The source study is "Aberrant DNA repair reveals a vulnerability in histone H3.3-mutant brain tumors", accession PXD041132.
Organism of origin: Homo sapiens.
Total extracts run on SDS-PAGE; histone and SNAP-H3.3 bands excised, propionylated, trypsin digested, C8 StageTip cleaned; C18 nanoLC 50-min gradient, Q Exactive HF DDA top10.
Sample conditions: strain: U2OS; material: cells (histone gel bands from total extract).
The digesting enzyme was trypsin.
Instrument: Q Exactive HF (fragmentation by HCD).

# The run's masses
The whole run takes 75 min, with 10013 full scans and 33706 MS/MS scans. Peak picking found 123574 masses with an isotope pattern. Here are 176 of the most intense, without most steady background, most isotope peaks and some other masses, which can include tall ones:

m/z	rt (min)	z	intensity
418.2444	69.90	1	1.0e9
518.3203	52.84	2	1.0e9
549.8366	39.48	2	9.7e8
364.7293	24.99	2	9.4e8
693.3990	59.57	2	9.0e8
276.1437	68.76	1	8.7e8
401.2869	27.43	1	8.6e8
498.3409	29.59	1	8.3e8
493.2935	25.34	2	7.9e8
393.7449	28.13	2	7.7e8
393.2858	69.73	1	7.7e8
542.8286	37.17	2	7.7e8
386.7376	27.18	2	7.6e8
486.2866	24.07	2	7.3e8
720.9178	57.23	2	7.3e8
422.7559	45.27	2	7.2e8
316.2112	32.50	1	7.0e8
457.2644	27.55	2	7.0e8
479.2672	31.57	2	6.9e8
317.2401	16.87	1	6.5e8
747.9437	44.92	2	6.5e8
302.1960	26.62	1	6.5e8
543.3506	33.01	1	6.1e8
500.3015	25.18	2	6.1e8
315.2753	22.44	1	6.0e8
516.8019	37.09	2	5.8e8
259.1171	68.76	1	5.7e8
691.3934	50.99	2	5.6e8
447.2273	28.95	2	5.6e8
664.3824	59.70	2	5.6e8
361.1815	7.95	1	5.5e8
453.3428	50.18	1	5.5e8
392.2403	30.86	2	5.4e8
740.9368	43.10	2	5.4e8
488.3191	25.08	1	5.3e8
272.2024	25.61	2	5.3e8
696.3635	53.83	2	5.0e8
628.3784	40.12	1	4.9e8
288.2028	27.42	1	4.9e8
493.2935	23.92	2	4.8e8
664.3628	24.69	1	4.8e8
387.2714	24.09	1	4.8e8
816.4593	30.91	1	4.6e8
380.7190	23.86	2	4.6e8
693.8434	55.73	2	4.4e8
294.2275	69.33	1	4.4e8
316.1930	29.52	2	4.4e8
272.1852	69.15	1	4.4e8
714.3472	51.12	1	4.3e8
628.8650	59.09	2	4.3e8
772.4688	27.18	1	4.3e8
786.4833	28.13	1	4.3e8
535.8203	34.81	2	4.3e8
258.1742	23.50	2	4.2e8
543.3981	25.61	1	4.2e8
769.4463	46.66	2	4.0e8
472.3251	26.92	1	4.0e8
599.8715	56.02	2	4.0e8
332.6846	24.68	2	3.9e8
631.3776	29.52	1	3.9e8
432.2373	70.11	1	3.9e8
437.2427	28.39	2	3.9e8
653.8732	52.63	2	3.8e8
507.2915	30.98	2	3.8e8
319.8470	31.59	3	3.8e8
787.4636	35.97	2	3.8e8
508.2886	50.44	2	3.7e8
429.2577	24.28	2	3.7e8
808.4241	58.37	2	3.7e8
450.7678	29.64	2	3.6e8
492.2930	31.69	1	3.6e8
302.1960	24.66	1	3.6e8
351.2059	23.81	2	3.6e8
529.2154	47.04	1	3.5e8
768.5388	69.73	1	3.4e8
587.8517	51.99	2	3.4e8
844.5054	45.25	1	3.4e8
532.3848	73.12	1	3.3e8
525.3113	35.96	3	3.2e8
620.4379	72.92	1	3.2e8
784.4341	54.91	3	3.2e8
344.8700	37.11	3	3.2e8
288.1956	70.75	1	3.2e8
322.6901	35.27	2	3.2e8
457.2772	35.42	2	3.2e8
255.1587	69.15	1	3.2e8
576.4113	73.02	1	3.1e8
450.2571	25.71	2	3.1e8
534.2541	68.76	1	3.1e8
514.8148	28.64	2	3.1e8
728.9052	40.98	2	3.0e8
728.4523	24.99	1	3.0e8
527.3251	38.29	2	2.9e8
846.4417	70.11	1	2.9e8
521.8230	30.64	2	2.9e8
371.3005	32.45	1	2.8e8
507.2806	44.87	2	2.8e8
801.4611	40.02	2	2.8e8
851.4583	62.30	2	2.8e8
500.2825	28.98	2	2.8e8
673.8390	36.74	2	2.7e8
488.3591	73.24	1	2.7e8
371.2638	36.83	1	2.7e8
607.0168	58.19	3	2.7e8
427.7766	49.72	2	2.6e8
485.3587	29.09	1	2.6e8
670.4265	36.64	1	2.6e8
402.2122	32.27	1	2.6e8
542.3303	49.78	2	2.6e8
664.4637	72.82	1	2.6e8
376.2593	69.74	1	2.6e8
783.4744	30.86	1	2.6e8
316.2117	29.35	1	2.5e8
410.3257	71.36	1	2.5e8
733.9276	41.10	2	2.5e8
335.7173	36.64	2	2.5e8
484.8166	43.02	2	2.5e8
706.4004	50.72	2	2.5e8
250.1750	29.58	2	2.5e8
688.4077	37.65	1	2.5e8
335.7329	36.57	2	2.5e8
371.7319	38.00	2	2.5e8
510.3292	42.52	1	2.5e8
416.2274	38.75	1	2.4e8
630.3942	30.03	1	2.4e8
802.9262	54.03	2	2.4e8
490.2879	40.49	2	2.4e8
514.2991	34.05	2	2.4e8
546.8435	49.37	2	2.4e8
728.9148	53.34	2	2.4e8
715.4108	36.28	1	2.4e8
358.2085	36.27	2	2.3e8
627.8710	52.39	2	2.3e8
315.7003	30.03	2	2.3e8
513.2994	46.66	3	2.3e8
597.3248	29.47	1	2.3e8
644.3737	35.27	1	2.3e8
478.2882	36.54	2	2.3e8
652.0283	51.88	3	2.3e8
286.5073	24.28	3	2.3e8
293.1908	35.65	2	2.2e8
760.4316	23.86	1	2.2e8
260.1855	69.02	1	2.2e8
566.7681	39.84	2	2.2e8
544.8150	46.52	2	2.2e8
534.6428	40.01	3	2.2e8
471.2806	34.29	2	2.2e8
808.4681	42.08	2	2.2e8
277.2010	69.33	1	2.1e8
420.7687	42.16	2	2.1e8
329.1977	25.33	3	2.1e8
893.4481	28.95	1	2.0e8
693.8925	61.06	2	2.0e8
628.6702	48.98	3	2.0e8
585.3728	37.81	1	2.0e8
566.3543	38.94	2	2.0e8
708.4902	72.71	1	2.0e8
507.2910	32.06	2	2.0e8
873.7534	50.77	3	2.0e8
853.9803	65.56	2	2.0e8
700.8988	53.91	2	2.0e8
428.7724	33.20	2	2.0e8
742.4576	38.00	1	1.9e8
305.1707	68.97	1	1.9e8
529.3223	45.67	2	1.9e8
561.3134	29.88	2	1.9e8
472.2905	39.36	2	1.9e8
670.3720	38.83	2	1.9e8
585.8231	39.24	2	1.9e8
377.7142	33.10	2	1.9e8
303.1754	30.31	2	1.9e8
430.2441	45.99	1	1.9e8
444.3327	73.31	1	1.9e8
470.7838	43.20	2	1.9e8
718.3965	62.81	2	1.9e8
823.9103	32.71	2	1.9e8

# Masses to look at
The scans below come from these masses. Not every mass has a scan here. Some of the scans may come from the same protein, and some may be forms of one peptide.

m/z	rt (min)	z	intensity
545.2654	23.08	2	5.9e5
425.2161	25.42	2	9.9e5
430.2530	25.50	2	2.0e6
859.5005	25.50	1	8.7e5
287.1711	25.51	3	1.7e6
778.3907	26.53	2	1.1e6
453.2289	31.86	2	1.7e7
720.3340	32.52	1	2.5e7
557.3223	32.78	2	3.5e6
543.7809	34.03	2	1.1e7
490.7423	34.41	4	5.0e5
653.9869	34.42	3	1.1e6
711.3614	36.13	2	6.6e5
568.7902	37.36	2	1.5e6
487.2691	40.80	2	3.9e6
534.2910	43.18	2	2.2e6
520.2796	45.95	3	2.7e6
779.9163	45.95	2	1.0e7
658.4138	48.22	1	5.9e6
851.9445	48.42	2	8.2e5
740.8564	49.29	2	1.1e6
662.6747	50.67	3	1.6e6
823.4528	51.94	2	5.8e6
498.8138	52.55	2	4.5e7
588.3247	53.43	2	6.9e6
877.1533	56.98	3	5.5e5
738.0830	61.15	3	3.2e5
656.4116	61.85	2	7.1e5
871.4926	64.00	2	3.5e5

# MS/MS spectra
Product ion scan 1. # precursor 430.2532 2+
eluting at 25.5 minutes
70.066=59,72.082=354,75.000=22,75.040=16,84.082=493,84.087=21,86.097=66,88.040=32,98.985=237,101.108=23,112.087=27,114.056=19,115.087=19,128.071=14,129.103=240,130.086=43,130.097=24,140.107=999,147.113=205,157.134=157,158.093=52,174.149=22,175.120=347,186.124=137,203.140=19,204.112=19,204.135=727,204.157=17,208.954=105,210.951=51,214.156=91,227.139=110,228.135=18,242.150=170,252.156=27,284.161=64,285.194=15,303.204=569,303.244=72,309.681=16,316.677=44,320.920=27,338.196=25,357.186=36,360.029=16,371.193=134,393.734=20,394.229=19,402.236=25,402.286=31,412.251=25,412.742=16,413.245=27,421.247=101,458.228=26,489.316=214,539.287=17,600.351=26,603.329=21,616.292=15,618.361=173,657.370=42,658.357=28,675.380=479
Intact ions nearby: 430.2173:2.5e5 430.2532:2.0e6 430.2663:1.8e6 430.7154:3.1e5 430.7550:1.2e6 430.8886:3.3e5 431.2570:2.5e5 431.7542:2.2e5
Peaks accounted for: 84.082 Imm-K-NH3 | 675.380 y6 | 72.082 Imm-V | 175.120 y1 | 489.316 y4 | 618.361 y5 | 242.150 b2 | 157.134 a1 | 371.193 b3 | 421.247 parent-H2O++ | 214.156 a2 | 158.093 y1-NH3 | 657.370 y6-H2O | 402.286 y3 | 658.357 y6-NH3 | 112.087 Imm-R-NH3 | 458.228 b4 | 600.351 y5-H2O | 338.196 y6++ | 101.108 Imm-K | 539.287 b5-H2O | 309.681 y5++
Peptide matches:
* K[Propionyl]GESVKR (0.85)

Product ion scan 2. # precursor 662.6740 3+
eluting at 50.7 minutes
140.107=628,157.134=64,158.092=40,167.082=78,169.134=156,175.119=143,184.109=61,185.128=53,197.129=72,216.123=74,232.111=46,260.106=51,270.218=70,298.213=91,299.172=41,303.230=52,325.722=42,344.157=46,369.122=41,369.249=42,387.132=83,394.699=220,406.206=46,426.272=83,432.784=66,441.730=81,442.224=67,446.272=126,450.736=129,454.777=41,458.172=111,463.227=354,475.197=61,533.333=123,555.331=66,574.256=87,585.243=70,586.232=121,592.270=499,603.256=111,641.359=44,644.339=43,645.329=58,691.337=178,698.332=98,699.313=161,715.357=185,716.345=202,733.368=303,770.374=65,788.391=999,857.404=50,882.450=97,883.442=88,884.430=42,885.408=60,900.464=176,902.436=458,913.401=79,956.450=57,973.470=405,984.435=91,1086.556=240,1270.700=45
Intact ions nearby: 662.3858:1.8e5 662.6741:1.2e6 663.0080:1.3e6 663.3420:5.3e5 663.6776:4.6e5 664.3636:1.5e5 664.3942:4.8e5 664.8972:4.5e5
Peaks accounted for: 788.391 y8 | 592.270 y6 | 902.436 y9 | 973.470 y10 | 463.227 y5 | 1086.556 y11 | 394.699 y8++ | 716.345 b7 | 691.337 y7 | 900.464 b8 | 699.313 b7-NH3 | 169.134 internal PV-CO | 175.119 y1 | 450.736 b8++ | 586.232 b6-NH3 | 458.172 b5-NH3 | 603.256 b6 | 698.332 b7-H2O | 882.450 b8-H2O | 298.213 internal IK[Propionyl] | 883.442 b8-NH3 | 574.256 y6-H2O | 387.132 b4-NH3 | 426.272 internal QIK[Propionyl] | 441.730 b8-H2O++ | 197.129 internal PV | 585.243 b6-H2O | 270.218 internal IK[Propionyl]-CO | 442.224 b8-NH3++ | 770.374 y8-H2O | 157.134 internal IA-CO | 475.197 b5 | 885.408 y9-NH3 | 956.450 y10-NH3 | 185.128 internal IA | 260.106 b2 | 232.111 a2 | 406.206 y4 | 344.157 internal SGAQ | 369.249 internal K[Propionyl]IA | 884.430 y9-H2O | 299.172 internal IAN | 158.092 y1-NH3
Peptide matches:
* QMSGAQIK[Propionyl]IANPVEGSSGR (0.90)

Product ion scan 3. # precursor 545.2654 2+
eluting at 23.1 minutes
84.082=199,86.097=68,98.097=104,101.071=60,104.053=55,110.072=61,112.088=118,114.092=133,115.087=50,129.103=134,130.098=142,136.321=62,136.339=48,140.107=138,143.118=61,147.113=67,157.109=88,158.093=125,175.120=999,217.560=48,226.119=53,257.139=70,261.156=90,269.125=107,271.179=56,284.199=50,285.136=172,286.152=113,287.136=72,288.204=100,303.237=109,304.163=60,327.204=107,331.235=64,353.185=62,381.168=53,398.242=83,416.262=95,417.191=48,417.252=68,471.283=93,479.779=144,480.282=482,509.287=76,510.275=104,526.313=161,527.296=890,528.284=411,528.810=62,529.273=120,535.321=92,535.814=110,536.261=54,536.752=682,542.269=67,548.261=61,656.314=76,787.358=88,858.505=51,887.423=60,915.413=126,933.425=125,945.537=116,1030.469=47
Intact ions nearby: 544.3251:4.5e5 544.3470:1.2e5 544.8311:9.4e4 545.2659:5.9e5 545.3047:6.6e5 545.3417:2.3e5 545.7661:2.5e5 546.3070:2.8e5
Peaks accounted for: 175.120 y1 | 536.752 parent-NH3++ | 915.413 b7 | 933.425 y7 | 158.093 y1-NH3 | 112.088 Imm-R-NH3 | 286.152 y2-NH3 | 787.358 b6 | 157.109 y1-H2O | 656.314 b5 | 542.269 b4 | 548.261 y4 | 101.071 Imm-Q | 887.423 a7 | 104.053 Imm-M | 536.261 parent-H2O++ | 417.191 y3-NH3
Peptide matches:
* RQQENMQR (0.99)

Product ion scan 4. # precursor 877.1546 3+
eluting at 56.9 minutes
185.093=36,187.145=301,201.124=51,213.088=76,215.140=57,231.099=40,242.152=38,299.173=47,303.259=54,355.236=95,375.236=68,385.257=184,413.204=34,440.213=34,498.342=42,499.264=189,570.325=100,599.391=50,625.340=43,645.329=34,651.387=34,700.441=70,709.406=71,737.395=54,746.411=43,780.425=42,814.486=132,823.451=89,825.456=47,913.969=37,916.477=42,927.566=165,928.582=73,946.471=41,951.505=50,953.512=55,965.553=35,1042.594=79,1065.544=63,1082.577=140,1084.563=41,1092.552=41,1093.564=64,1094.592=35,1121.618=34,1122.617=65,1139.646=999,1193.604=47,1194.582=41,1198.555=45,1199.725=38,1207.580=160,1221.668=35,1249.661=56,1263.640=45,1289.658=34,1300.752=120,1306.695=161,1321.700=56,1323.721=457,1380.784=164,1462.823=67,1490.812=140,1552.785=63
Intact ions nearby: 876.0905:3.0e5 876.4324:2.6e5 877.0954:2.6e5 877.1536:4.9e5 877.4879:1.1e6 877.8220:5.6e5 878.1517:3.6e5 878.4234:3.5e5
Peaks accounted for: 1139.646 y10 | 187.145 internal TL-CO | 499.264 b4 | 385.257 y3 | 927.566 y8 | 1380.784 y12 | 1306.695 b11 | 1490.812 b12 | 814.486 y7 | 570.325 y10++ | 823.451 b7 | 1042.594 y9 | 213.088 internal DP | 709.406 b6 | 700.441 y6 | 1462.823 a12 | 1122.617 y10-NH3 | 1065.544 b9 | 215.140 internal TL | 1249.661 b10 | 737.395 b12-NH3++ | 599.391 y5 | 951.505 b8 | 299.173 internal NK[Propionyl] | 625.340 b10++ | 498.342 y4 | 242.152 internal K[Propionyl]G | 185.093 internal DP-CO | 1221.668 a10 | 440.213 internal NDPL | 645.329 b11-NH3++ | 1289.658 b11-NH3
Peptide matches:
* LRNDPLNQNK[Propionyl]GK[Propionyl]PDLNTTLPIR (0.90)

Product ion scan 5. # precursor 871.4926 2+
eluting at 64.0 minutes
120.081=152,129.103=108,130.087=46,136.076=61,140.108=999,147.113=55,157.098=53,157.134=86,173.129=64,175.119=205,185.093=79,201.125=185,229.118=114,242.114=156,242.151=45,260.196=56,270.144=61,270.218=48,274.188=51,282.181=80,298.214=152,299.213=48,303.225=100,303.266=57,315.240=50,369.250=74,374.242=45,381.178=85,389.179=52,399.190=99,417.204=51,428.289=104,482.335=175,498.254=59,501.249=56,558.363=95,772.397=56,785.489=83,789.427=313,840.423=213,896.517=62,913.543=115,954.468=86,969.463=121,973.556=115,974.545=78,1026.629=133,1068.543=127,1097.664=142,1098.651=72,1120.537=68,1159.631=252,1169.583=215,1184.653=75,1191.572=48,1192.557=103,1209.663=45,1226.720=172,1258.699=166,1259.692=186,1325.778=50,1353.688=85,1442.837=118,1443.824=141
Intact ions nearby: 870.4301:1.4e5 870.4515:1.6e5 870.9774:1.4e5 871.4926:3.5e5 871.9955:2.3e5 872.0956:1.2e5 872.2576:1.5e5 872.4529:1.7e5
Peaks accounted for: 789.427 b14-H2O++ | 201.125 a2 | 1226.720 y10 | 1097.664 y9 | 1026.629 y8 | 913.543 y7 | 229.118 b2 | 129.103 y1-H2O | 399.190 b4-H2O | 558.363 y4 | 785.489 y6 | 896.517 y7-NH3 | 498.254 b5-H2O | 260.196 y2 | 147.113 y1 | 417.204 b4 | 1325.778 y11 | 130.087 y1-NH3 | 374.242 y3 | 1209.663 y10-NH3
Peptide matches:
* DLSTVEALQNLK[Propionyl]NLK (0.90)

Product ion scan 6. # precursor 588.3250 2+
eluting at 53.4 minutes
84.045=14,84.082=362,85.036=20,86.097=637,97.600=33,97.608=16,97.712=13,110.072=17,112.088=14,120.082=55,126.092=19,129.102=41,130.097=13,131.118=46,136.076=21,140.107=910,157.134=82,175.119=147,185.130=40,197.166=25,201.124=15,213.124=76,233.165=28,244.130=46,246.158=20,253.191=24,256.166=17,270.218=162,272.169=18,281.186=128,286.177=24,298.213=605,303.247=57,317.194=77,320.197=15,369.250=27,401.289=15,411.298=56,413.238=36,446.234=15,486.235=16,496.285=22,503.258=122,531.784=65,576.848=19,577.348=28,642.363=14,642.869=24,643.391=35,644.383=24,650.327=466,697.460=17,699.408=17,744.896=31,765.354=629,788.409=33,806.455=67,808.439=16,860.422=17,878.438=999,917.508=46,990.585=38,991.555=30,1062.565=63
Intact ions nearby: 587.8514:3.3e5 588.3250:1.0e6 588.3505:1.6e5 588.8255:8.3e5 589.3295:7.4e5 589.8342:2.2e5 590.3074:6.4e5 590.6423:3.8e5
Peaks accounted for: 878.438 y8 | 86.097 Imm-L/I | 765.354 y7 | 298.213 b2 | 650.327 y6 | 270.218 a2 | 175.119 y1 | 281.186 b2-NH3 | 503.258 y5 | 317.194 y3 | 531.784 y9++ | 1062.565 y9 | 411.298 b3 | 120.082 Imm-F | 413.238 internal K[Propionyl]ID | 246.158 y2 | 860.422 y8-H2O | 486.235 y5-NH3 | 446.234 y4 | 112.088 Imm-R-NH3 | 84.045 Imm-E-H2O
Peptide matches:
* LK[Propionyl]IDFGEAAR (0.90)

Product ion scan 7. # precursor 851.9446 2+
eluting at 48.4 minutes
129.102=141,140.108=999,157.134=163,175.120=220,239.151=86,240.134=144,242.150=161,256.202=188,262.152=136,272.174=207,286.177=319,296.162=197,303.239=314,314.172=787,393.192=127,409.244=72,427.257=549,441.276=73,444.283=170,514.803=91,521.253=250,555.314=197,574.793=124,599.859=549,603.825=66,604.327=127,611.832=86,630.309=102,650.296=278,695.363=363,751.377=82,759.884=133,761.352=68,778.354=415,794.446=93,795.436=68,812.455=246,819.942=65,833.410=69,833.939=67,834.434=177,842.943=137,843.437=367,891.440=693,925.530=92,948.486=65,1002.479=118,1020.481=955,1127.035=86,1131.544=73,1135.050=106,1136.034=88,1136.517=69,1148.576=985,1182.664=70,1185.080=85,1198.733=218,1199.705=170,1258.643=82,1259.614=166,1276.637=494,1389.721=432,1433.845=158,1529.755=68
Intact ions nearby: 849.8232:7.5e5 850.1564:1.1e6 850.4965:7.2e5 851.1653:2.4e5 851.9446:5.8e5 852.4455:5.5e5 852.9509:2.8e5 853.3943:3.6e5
Peaks accounted for: 1148.576 y9 | 1020.481 y8 | 314.172 b2 | 891.440 y7 | 427.257 b3 | 1276.637 y10 | 1389.721 y11 | 778.354 y6 | 843.437 parent-NH3++ | 695.363 y11++ | 286.177 a2 | 650.296 y5 | 521.253 y4 | 812.455 b6 | 175.120 y1 | 555.314 b4 | 296.162 b2-H2O | 1259.614 y10-NH3 | 157.134 a1 | 242.150 internal LQ | 842.943 parent-H2O++ | 262.152 y2 | 759.884 y12++ | 393.192 y3 | 574.793 y9++ | 1002.479 y8-H2O | 630.309 y10-NH3++ | 794.446 b6-H2O | 925.530 b7 | 751.377 y12-NH3++ | 1131.544 y9-NH3 | 409.244 b3-H2O | 795.436 b6-NH3
Peptide matches:
* K[Propionyl]ELQKELQEQMSR (0.60)
* [Propionyl]-KELQKELQEQMSR (0.30)
The fragments leave the site open.

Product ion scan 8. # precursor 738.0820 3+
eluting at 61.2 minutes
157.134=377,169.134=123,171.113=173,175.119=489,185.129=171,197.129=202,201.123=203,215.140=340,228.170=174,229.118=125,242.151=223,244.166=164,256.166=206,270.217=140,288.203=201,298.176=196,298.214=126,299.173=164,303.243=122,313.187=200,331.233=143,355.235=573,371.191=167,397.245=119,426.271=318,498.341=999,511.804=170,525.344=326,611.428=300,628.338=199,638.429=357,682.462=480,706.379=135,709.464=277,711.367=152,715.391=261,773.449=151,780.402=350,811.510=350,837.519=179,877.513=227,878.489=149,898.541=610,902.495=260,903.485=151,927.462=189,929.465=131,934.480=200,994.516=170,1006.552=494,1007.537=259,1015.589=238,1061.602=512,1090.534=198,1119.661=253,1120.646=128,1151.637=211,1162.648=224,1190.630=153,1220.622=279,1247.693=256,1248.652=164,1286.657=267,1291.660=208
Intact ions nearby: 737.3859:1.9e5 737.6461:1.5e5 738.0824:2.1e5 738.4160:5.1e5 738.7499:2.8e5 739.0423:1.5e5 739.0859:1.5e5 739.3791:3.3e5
Peaks accounted for: 498.341 y4 | 898.541 y8 | 355.235 b6++ | 1061.602 y9 | 175.119 y1 | 682.462 y6 | 157.134 a1 | 638.429 b5 | 811.510 y7 | 525.344 b4 | 426.271 b3 | 611.428 y5 | 709.464 b6 | 242.151 b2 | 1151.637 b10 | 288.203 y2 | 313.187 internal LAQ | 837.519 b7 | 185.129 b1 | 511.804 b9++ | 1190.630 y10 | 397.245 y7-H2O++
Peptide matches:
* [Propionyl]-KGK[Propionyl]VLAQQGEYSEAIPILR (0.60)
* K[Propionyl]GK[Propionyl]VLAQQGEYSEAIPILR (0.30)
The fragments leave the site open.

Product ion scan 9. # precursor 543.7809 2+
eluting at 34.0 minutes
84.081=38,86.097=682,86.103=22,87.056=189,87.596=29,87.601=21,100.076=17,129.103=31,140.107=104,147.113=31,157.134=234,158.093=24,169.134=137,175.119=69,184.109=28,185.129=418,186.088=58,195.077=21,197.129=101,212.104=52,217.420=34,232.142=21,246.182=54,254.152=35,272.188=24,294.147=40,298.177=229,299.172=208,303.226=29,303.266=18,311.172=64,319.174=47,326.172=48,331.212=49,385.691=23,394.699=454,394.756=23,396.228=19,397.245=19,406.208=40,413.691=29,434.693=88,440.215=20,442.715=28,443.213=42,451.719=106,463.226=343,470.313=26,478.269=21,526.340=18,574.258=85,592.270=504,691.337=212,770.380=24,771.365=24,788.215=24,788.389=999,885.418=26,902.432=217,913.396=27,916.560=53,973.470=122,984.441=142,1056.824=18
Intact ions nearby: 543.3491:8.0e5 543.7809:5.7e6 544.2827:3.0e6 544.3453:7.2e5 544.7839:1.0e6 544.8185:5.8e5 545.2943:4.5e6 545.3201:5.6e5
Compared with scan 2, this peptide measures about 899.45 Da lighter. The peaks in common include scan 2's y4, y5, y6, y7, y8, y8++, y9 and y10.
Peaks accounted for: 788.389 y8 | 86.097 Imm-L/I | 592.270 y6 | 394.699 y8++ | 185.129 b2 | 463.226 y5 | 157.134 a2 | 902.432 y9 | 691.337 y7 | 299.172 b3 | 87.056 Imm-N | 169.134 internal PV-CO | 973.470 y10 | 451.719 y9++ | 197.129 internal PV | 574.258 y6-H2O | 175.119 y1 | 311.172 internal NPV | 186.088 internal AN | 212.104 internal NP | 326.172 internal PVE | 319.174 y3 | 443.213 y9-NH3++ | 406.208 y4 | 184.109 internal NP-CO | 442.715 y9-H2O++ | 771.365 y8-NH3 | 158.093 y1-NH3 | 770.380 y8-H2O | 385.691 y8-H2O++ | 232.142 y2 | 478.269 b5-NH3 | 440.215 internal NPVE | 396.228 b4
Peptide matches:
* IANPVEGSSGR (0.99)

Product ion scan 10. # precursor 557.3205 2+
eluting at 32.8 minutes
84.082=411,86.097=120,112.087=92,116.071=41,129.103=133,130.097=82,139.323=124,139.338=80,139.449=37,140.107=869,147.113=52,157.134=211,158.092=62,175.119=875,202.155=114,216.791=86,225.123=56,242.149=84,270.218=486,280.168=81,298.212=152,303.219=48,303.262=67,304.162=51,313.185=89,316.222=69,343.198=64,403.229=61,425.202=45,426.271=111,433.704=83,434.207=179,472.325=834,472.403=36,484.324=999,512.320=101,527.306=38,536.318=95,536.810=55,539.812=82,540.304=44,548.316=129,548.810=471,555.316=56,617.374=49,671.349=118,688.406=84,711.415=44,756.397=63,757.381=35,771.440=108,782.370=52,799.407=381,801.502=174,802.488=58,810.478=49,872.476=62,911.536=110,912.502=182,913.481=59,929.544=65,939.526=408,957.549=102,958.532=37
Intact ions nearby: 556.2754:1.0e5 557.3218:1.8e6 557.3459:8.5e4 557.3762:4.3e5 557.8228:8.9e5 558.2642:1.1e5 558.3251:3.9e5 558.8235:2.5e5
Peaks accounted for: 175.119 y1 | 270.218 a2 | 548.810 parent-NH3++ | 939.526 b7 | 799.407 y6-NH3 | 157.134 a1 | 298.212 b2 | 548.316 parent-H2O++ | 86.097 Imm-L/I | 671.349 y5-NH3 | 426.271 b3 | 911.536 a7 | 112.087 Imm-R-NH3 | 280.168 y4++ | 158.092 y1-NH3 | 403.229 y3 | 555.316 b4 | 304.162 y2 | 810.478 b6 | 711.415 b5
Peptide matches:
* K[Propionyl]LQERVER (0.90)

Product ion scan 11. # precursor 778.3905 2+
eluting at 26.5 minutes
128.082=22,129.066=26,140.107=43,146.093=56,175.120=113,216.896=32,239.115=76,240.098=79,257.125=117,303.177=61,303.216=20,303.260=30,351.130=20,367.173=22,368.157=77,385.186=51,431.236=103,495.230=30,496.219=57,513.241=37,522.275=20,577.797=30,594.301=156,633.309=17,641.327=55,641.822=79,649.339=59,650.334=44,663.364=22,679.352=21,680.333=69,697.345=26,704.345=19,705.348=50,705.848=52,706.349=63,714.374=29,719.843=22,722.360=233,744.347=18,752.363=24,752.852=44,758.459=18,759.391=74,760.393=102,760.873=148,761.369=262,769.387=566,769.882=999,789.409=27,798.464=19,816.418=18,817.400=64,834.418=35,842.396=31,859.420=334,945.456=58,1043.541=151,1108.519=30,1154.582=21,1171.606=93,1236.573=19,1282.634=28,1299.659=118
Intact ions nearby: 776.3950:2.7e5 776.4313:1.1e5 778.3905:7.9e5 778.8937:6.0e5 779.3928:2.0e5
Peaks accounted for: 769.882 parent-NH3++ | 769.387 parent-H2O++ | 859.420 y6 | 722.360 y5 | 594.301 y4 | 1043.541 y7 | 1299.659 y9 | 257.125 b2 | 175.120 y1 | 431.236 y3 | 1171.606 y8 | 641.822 y9-NH3++ | 240.098 b2-NH3 | 368.157 b3-NH3 | 239.115 b2-H2O | 680.333 b5-NH3 | 817.400 b6-NH3 | 706.349 y10-NH3++ 13C | 303.177 y2 | 945.456 b7-NH3 | 496.219 b4-NH3 | 705.848 y10-NH3++ | 385.186 b3 | 650.334 y9++ | 513.241 b4 | 834.418 b6 | 842.396 y6-NH3 | 495.230 b4-H2O | 1108.519 b8-NH3 | 1282.634 y9-NH3 | 367.173 b3-H2O | 1154.582 y8-NH3 | 679.352 b5-H2O | 522.275 y7++ | 1236.573 b9-NH3 | 816.418 b6-H2O
Peptide matches:
* QQQQK[Propionyl]HQYQQR (0.90)

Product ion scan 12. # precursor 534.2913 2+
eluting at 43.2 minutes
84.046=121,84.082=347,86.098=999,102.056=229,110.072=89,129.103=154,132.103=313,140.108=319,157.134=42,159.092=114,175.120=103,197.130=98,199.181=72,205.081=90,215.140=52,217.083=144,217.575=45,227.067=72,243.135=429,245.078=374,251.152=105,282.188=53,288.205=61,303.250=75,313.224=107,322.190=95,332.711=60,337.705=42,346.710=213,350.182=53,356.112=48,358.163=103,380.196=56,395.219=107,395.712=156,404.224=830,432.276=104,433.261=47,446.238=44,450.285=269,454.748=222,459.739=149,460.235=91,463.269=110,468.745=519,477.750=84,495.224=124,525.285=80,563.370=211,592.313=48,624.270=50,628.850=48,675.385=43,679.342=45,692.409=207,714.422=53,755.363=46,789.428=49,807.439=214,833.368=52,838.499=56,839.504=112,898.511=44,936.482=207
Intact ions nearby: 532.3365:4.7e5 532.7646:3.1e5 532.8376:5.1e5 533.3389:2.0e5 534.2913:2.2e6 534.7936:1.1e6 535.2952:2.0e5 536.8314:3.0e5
Peaks accounted for: 86.098 Imm-L/I | 404.224 b6++ | 468.745 b7++ | 243.135 y2-H2O | 245.078 internal ED | 84.082 Imm-K-NH3 | 132.103 y1 | 450.285 b3 | 102.056 Imm-E | 807.439 b6 | 346.710 b5++ | 563.370 b4 | 692.409 b5 | 936.482 b7 | 395.712 b6-NH3++ | 459.739 b7-H2O++ | 217.083 internal ED-CO | 495.224 internal HLED | 84.046 Imm-E-H2O | 313.224 b2 | 395.219 b6-H2O++ | 251.152 internal HL | 432.276 b3-H2O | 358.163 y3-H2O | 322.190 internal K[Propionyl]H | 460.235 b7-NH3++ | 110.072 Imm-H | 525.285 parent-H2O++ | 227.067 internal ED-H2O | 380.196 internal HLE | 282.188 b4++ | 789.428 b6-H2O | 433.261 b3-NH3 | 755.363 y6 | 675.385 b5-NH3 | 337.705 b5-H2O++
Peptide matches:
* KK[Propionyl]HLEDEL (0.75)
* K[Propionyl]KHLEDEL (0.15)
The fragments leave the site open.

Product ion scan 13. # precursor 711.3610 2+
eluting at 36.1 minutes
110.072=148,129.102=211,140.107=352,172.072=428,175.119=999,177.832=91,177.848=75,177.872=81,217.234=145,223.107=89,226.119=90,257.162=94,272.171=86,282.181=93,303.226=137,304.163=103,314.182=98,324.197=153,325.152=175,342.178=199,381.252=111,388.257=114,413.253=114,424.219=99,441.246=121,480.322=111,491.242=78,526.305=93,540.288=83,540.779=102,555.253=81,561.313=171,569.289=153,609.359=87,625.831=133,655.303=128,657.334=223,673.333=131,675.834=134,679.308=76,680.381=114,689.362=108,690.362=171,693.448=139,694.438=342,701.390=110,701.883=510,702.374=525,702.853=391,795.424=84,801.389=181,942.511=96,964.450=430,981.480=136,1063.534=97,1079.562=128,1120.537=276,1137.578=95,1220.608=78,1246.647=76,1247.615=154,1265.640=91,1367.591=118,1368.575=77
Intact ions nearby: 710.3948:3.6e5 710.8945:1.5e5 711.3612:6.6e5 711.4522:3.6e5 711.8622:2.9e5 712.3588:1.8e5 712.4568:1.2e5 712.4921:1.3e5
Peaks accounted for: 175.119 y1 | 964.450 y7-NH3 | 172.072 b2 | 702.853 parent-NH3++ | 1120.537 y9-NH3 | 342.178 b4 | 801.389 y6-NH3 | 325.152 b4-NH3 | 690.362 y5 | 561.313 y4 | 1247.615 b11 | 569.289 y9++ | 981.480 y7 | 625.831 y10++ | 673.333 y5-NH3 | 441.246 b5 | 413.253 a5 | 304.163 y2 | 540.779 y8++ | 424.219 b5-NH3 | 314.182 a4 | 1063.534 y8-NH3 | 1137.578 y9 | 257.162 a3 | 491.242 y7++
Peptide matches:
* GNLGVYQETRER (0.99)

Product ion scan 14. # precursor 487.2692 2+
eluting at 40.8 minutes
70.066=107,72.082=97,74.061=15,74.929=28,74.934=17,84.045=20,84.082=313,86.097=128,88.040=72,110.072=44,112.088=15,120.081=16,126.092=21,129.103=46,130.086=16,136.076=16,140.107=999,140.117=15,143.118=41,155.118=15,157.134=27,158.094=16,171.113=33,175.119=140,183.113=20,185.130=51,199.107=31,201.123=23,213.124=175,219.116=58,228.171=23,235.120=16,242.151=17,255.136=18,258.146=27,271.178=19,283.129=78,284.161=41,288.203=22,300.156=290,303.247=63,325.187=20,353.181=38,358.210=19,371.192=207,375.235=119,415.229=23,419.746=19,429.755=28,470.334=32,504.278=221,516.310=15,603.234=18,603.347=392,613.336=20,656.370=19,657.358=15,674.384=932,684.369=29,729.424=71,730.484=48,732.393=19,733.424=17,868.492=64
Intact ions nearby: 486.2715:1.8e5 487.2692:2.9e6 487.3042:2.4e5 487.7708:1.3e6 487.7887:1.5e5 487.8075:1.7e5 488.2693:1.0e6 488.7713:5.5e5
Peaks accounted for: 674.384 y6 | 603.347 y5 | 300.156 b2 | 504.278 y4 | 371.192 b3 | 175.119 y1 | 86.097 Imm-L/I | 375.235 y3 | 72.082 Imm-V | 283.129 b2-NH3 | 88.040 a1 | 143.118 internal AV-CO | 353.181 b3-H2O | 171.113 internal AV | 429.755 y7++ | 201.123 internal SL | 288.203 y2 | 183.113 internal SL-H2O | 84.045 Imm-E-H2O | 358.210 y3-NH3 | 271.178 y2-NH3 | 656.370 y6-H2O | 158.094 y1-NH3 | 112.088 Imm-R-NH3 | 657.358 y6-NH3
Peptide matches:
* DK[Propionyl]AVESLR (0.90)

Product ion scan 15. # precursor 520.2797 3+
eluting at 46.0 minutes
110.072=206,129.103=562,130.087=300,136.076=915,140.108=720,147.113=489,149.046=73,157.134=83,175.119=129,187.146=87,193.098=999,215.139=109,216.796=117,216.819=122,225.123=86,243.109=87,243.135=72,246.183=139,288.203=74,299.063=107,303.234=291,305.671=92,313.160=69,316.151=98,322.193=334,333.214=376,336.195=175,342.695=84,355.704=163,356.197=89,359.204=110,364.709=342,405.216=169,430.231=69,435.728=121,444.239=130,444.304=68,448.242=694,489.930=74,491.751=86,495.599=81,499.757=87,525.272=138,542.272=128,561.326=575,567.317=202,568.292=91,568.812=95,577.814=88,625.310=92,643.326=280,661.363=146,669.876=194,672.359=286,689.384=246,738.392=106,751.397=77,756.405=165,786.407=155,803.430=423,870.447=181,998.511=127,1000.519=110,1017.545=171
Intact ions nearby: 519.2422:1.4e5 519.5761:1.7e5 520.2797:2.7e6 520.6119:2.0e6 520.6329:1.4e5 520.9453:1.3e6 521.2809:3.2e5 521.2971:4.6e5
Peaks accounted for: 193.098 a2 | 136.076 Imm-Y | 448.242 y4 | 561.326 y5 | 129.103 y1-H2O | 147.113 y1 | 803.430 y7 | 333.214 y3 | 130.087 y1-NH3 | 672.359 y6-NH3 | 643.326 b5 | 689.384 y6 | 110.072 Imm-H | 669.876 y11++ | 870.447 b7 | 336.195 y6-H2O++ | 1017.545 y9 | 405.216 b3 | 756.405 b6 | 786.407 y7-NH3 | 661.363 y11-NH3++ | 246.183 y2 | 542.272 b4 | 998.511 b8 | 435.728 b7++ | 1000.519 y9-NH3 | 215.139 internal TL | 738.392 b6-H2O | 316.151 internal IDS | 568.812 y10-H2O++ | 625.310 b5-H2O | 577.814 y10++ | 187.146 internal TL-CO | 243.109 internal NQ | 499.757 b8++ | 751.397 y12++ | 430.231 y4-H2O | 313.160 b5-H2O++
Peptide matches:
* GYK[Propionyl]HTLNQIDSVK (0.90)

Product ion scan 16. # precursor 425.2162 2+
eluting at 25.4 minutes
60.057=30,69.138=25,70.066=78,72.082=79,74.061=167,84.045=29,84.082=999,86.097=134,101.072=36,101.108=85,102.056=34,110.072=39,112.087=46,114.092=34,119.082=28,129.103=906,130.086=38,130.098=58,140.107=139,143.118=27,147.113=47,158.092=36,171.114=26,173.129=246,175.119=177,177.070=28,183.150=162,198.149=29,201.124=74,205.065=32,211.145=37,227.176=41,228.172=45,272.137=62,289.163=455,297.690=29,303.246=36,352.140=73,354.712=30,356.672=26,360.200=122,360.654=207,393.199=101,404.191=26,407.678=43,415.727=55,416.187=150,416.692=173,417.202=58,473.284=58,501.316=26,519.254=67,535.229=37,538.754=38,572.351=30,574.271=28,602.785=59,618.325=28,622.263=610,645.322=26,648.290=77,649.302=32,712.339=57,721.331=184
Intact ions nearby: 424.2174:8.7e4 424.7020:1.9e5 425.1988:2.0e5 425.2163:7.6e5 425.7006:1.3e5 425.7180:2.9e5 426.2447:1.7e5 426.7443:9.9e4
Peaks accounted for: 84.082 Imm-K-NH3 | 622.263 y5 | 289.163 y2 | 721.331 y6 | 175.119 y1 | 101.108 a1 | 72.082 Imm-V | 272.137 y2-NH3 | 112.087 Imm-R-NH3 | 228.172 b2 | 535.229 y4 | 211.145 b2-NH3 | 158.092 y1-NH3 | 404.191 y3
Peptide matches:
* KVSMDNR (0.99)

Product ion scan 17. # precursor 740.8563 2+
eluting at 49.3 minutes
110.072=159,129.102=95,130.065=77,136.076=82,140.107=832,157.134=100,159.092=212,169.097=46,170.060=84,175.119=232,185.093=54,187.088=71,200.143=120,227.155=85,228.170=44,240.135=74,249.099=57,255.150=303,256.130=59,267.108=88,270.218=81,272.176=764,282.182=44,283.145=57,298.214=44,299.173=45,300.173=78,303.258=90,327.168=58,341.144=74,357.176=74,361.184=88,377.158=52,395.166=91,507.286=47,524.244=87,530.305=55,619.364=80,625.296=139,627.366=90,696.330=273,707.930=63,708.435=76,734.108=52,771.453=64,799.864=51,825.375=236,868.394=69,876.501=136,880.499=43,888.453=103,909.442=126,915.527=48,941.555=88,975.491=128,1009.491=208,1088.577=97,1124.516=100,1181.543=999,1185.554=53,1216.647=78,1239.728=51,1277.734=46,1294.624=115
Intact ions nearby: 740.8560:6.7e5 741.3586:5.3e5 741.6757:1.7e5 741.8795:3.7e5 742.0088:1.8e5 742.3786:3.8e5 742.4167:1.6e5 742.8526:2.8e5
Peaks accounted for: 1181.543 y10 | 272.176 a2 | 696.330 y6 | 825.375 y7 | 175.119 y1 | 159.092 Imm-W | 1009.491 y8 | 625.296 y5 | 1294.624 y11 | 1124.516 y9 | 361.184 y3 | 524.244 y4 | 136.076 Imm-Y | 300.173 b2 | 357.176 internal GDK[Propionyl]
Peptide matches:
* WIGDK[Propionyl]EATYGER (0.90)

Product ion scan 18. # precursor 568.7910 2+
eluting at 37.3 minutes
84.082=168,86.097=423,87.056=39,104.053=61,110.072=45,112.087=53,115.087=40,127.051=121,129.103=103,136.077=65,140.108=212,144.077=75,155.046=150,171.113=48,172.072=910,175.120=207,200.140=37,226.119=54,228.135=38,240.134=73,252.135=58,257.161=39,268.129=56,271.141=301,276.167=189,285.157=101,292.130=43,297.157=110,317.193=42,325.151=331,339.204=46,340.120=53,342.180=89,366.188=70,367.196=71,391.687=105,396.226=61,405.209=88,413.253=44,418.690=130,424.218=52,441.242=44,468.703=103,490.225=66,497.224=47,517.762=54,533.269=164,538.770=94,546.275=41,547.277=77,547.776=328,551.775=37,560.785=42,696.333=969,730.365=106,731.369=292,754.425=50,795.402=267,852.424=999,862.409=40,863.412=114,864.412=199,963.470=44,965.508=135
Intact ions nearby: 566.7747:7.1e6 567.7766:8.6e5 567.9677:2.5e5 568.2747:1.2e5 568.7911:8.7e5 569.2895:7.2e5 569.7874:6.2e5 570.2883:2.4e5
Relative to scan 13, the neutral mass is about 285.14 Da lighter. Shared peaks include that scan's b2, b4, b5 and y1. Moved by the same mass: scan 13's y4 to 276.167 (y2 here), y7 to 696.333 (y5 here), y9 to 852.424 (y7 here).
Peaks accounted for: 852.424 y7 | 696.333 y5 | 172.072 b2 | 86.097 Imm-L/I | 325.151 b4-NH3 | 795.402 y6 | 175.120 y1 | 276.167 y2 | 533.269 y4 | 155.046 b2-NH3 | 965.508 y8 | 285.157 b3 | 342.180 b4 | 405.209 y3 | 144.077 a2 | 136.077 Imm-Y | 268.129 b3-NH3 | 112.087 Imm-R-NH3 | 424.218 b5-NH3 | 171.113 internal LG | 413.253 a5 | 441.242 b5 | 292.130 internal YQ | 87.056 Imm-N | 257.161 a3 | 228.135 internal NL | 200.140 internal NL-CO
Peptide matches:
* GNLGVYQETR (0.99)

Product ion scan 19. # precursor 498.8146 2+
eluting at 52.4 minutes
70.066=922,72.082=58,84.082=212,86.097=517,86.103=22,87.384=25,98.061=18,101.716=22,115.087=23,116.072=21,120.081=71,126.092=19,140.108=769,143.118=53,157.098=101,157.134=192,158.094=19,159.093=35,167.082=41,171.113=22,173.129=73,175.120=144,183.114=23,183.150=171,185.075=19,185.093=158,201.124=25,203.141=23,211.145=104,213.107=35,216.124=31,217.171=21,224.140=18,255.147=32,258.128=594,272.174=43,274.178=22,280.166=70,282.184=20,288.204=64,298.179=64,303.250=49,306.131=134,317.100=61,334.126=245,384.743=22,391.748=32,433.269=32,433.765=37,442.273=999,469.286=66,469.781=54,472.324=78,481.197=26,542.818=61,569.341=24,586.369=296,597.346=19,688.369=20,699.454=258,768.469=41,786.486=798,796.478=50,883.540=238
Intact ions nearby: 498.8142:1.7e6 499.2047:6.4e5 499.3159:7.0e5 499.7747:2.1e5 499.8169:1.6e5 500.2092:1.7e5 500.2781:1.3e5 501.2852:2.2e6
Peaks accounted for: 442.273 y7++ | 70.066 Imm-P | 786.486 y6 | 86.097 Imm-L/I | 586.369 y4 | 699.454 y5 | 883.540 y7 | 183.150 a2 | 185.093 internal PS | 175.120 y1 | 211.145 b2 | 157.098 internal PS-CO | 472.324 y3 | 173.129 internal SL-CO | 280.166 b3-H2O | 298.179 b3 | 288.204 y2 | 768.469 y6-H2O | 167.082 internal PS-H2O | 433.765 y7-NH3++ | 433.269 y7-H2O++ | 201.124 internal SL | 569.341 y4-NH3 | 183.114 internal SL-H2O | 384.743 y6-H2O++ | 158.094 y1-NH3
Peptide matches:
* LPSLNK[Propionyl]LR (0.90)

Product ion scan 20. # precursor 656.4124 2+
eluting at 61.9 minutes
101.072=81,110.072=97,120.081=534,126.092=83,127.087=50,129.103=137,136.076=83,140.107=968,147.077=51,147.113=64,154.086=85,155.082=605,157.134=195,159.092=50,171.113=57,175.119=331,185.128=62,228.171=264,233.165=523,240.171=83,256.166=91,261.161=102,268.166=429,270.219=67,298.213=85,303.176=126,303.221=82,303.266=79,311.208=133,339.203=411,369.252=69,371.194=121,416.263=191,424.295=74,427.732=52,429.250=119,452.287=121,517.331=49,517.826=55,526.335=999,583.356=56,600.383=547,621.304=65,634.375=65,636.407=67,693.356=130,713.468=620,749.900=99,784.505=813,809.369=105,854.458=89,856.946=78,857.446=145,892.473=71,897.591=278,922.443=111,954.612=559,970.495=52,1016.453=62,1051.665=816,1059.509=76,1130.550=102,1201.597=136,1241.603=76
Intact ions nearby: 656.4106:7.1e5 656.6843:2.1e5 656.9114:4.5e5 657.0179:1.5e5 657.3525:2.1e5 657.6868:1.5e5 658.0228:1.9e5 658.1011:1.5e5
Peaks accounted for: 526.335 y9++ | 1051.665 y9 | 784.505 y6 | 713.468 y5 | 155.082 internal PG | 954.612 y8 | 600.383 y4 | 120.081 Imm-F | 233.165 a2 | 268.166 internal PGL | 339.203 internal PGLA | 175.119 y1 | 897.591 y7 | 157.134 internal LA-CO | 416.263 y3 | 303.176 y2 | 452.287 internal PGLAI | 261.161 b2 | 298.213 internal IK[Propionyl] | 101.072 Imm-Q | 369.252 internal AIK[Propionyl] | 636.407 internal PGLAIK[Propionyl] | 270.219 internal IK[Propionyl]-CO | 185.128 internal LA | 171.113 internal GL | 583.356 y4-NH3 | 517.826 y9-NH3++ | 127.087 internal PG-CO
Peptide matches:
* LFPGLAIK[Propionyl]IQR (0.90)

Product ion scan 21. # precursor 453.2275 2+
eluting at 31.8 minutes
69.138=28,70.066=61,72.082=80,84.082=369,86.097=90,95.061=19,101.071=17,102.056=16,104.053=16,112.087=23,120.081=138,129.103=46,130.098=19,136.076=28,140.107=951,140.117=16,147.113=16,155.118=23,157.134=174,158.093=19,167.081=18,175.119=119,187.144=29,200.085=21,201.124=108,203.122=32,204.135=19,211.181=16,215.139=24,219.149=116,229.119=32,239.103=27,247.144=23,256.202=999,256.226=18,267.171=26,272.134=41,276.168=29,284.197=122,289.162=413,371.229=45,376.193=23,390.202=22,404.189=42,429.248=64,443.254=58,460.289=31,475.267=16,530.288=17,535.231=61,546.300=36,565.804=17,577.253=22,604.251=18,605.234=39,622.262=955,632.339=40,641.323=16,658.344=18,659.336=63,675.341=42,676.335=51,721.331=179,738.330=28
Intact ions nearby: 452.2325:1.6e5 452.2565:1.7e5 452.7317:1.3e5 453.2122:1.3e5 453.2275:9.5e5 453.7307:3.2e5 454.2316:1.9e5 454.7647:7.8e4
Relative to scan 16, the neutral mass is about 56.02 Da heavier. Shared peaks include that scan's y1, y2, y3, y4, y5 and y6. Shifted by that mass: that scan's b2 to 284.197.
Peaks accounted for: 256.202 a2 | 622.262 y5 | 289.162 y2 | 721.331 y6 | 157.134 a1 | 284.197 b2 | 175.119 y1 | 72.082 Imm-V | 535.231 y4 | 371.229 b3 | 404.189 y3 | 272.134 y2-NH3 | 605.234 y5-NH3 | 267.171 b2-NH3 | 112.087 Imm-R-NH3 | 158.093 y1-NH3 | 604.251 y5-H2O | 104.053 Imm-M
Peptide matches:
* K[Propionyl]VSMDNR (0.90)

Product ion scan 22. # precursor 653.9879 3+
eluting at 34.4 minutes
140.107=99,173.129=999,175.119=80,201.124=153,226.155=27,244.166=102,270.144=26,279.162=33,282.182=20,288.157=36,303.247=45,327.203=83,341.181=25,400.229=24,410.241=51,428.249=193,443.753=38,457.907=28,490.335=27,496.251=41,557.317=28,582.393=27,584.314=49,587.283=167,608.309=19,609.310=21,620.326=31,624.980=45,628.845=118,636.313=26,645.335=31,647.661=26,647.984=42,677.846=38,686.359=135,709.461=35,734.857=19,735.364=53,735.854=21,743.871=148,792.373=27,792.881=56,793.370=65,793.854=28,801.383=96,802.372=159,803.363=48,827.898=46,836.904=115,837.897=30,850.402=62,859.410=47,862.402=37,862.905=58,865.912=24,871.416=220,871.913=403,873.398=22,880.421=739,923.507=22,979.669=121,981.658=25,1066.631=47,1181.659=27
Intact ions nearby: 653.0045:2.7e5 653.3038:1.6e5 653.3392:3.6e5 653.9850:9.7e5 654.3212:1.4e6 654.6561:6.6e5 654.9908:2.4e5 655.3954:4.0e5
Peaks accounted for: 173.129 a2 | 880.421 y15++ | 871.913 y15-NH3++ | 871.416 y15-H2O++ | 587.283 y15+++ | 201.124 b2 | 743.871 y12++ | 686.359 y11++ | 628.845 y10++ | 836.904 y14++ | 801.383 y13++ | 175.119 y1 | 735.364 y12-NH3++ | 827.898 y14-H2O++ | 624.980 y16+++ | 647.984 parent-H2O+++ | 443.753 y7++ | 677.846 y11-NH3++ | 288.157 b3 | 620.326 y10-NH3++ | 270.144 b3-H2O | 341.181 b4-H2O | 400.229 y3
Peptide matches:
* SISADDDLQESSRRPQR (0.99)

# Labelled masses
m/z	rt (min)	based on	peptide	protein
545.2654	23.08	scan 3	RQQENMQR	EIF3H
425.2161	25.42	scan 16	KVSMDNR	BZW1
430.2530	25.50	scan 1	K[Propionyl]GESVKR	PCBP1
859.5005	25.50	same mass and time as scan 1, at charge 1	K[Propionyl]GESVKR	PCBP1
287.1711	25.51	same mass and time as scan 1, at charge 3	K[Propionyl]GESVKR	PCBP1
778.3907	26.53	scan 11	QQQQK[Propionyl]HQYQQR	EIF3H
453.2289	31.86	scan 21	K[Propionyl]VSMDNR	BZW1
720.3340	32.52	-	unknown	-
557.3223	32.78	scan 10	K[Propionyl]LQERVER	PACSIN3
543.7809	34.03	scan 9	IANPVEGSSGR	PCBP1
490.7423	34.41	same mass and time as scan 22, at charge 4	SISADDDLQESSRRPQR	NELFE
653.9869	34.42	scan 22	SISADDDLQESSRRPQR	NELFE
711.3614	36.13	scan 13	GNLGVYQETRER	CD2BP2
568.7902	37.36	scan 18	GNLGVYQETR	CD2BP2
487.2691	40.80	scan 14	DK[Propionyl]AVESLR	PPP2R1A (or a close relative)
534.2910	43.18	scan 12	KK[Propionyl]HLEDEL (site uncertain)	TXNDC12
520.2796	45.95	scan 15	GYK[Propionyl]HTLNQIDSVK	AHSG of Bos taurus, a contaminant
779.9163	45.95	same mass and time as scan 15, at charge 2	GYK[Propionyl]HTLNQIDSVK	AHSG of Bos taurus, a contaminant
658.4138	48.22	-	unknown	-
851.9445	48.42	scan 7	K[Propionyl]ELQKELQEQMSR (site uncertain)	BZW1
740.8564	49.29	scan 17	WIGDK[Propionyl]EATYGER	RRM2
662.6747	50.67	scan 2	QMSGAQIK[Propionyl]IANPVEGSSGR	PCBP1
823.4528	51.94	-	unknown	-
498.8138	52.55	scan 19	LPSLNK[Propionyl]LR	ANP32E
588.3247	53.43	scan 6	LK[Propionyl]IDFGEAAR	GNAI3
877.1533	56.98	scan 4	LRNDPLNQNK[Propionyl]GK[Propionyl]PDLNTTLPIR	MBD2
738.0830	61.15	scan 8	[Propionyl]-KGK[Propionyl]VLAQQGEYSEAIPILR (site uncertain)	FKBP8
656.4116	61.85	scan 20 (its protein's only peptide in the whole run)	LFPGLAIK[Propionyl]IQR	KIF2C (rests on one peptide)
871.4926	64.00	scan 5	DLSTVEALQNLK[Propionyl]NLK	ANP32E

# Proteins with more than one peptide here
- Scans 1, 2 and 9: 3 peptides of Poly(rC)-binding protein 1 (PCBP1, Q15365). These scans cover residues 32-38 and 307-325 of its 356 residues.
- Scans 3 and 11: 2 peptides of Eukaryotic translation initiation factor 3 subunit H (EIF3H, O15372). These scans cover residues 270-288 of its 352 residues.
- Scans 5 and 19: 2 peptides of Acidic leucine-rich nuclear phosphoprotein 32 family member E (ANP32E, Q9BTT0). These scans cover residues 60-67 and 102-116 of its 268 residues.
- Scans 7, 16 and 21: 2 peptides of eIF5-mimic protein 2 (BZW1, Q7L1Q6). These scans cover residues 208-214 and 255-267 of its 419 residues.
- Scans 13 and 18: 2 peptides of CD2 antigen cytoplasmic tail-binding protein 2 (CD2BP2, O95400). These scans cover residues 213-224 of its 341 residues.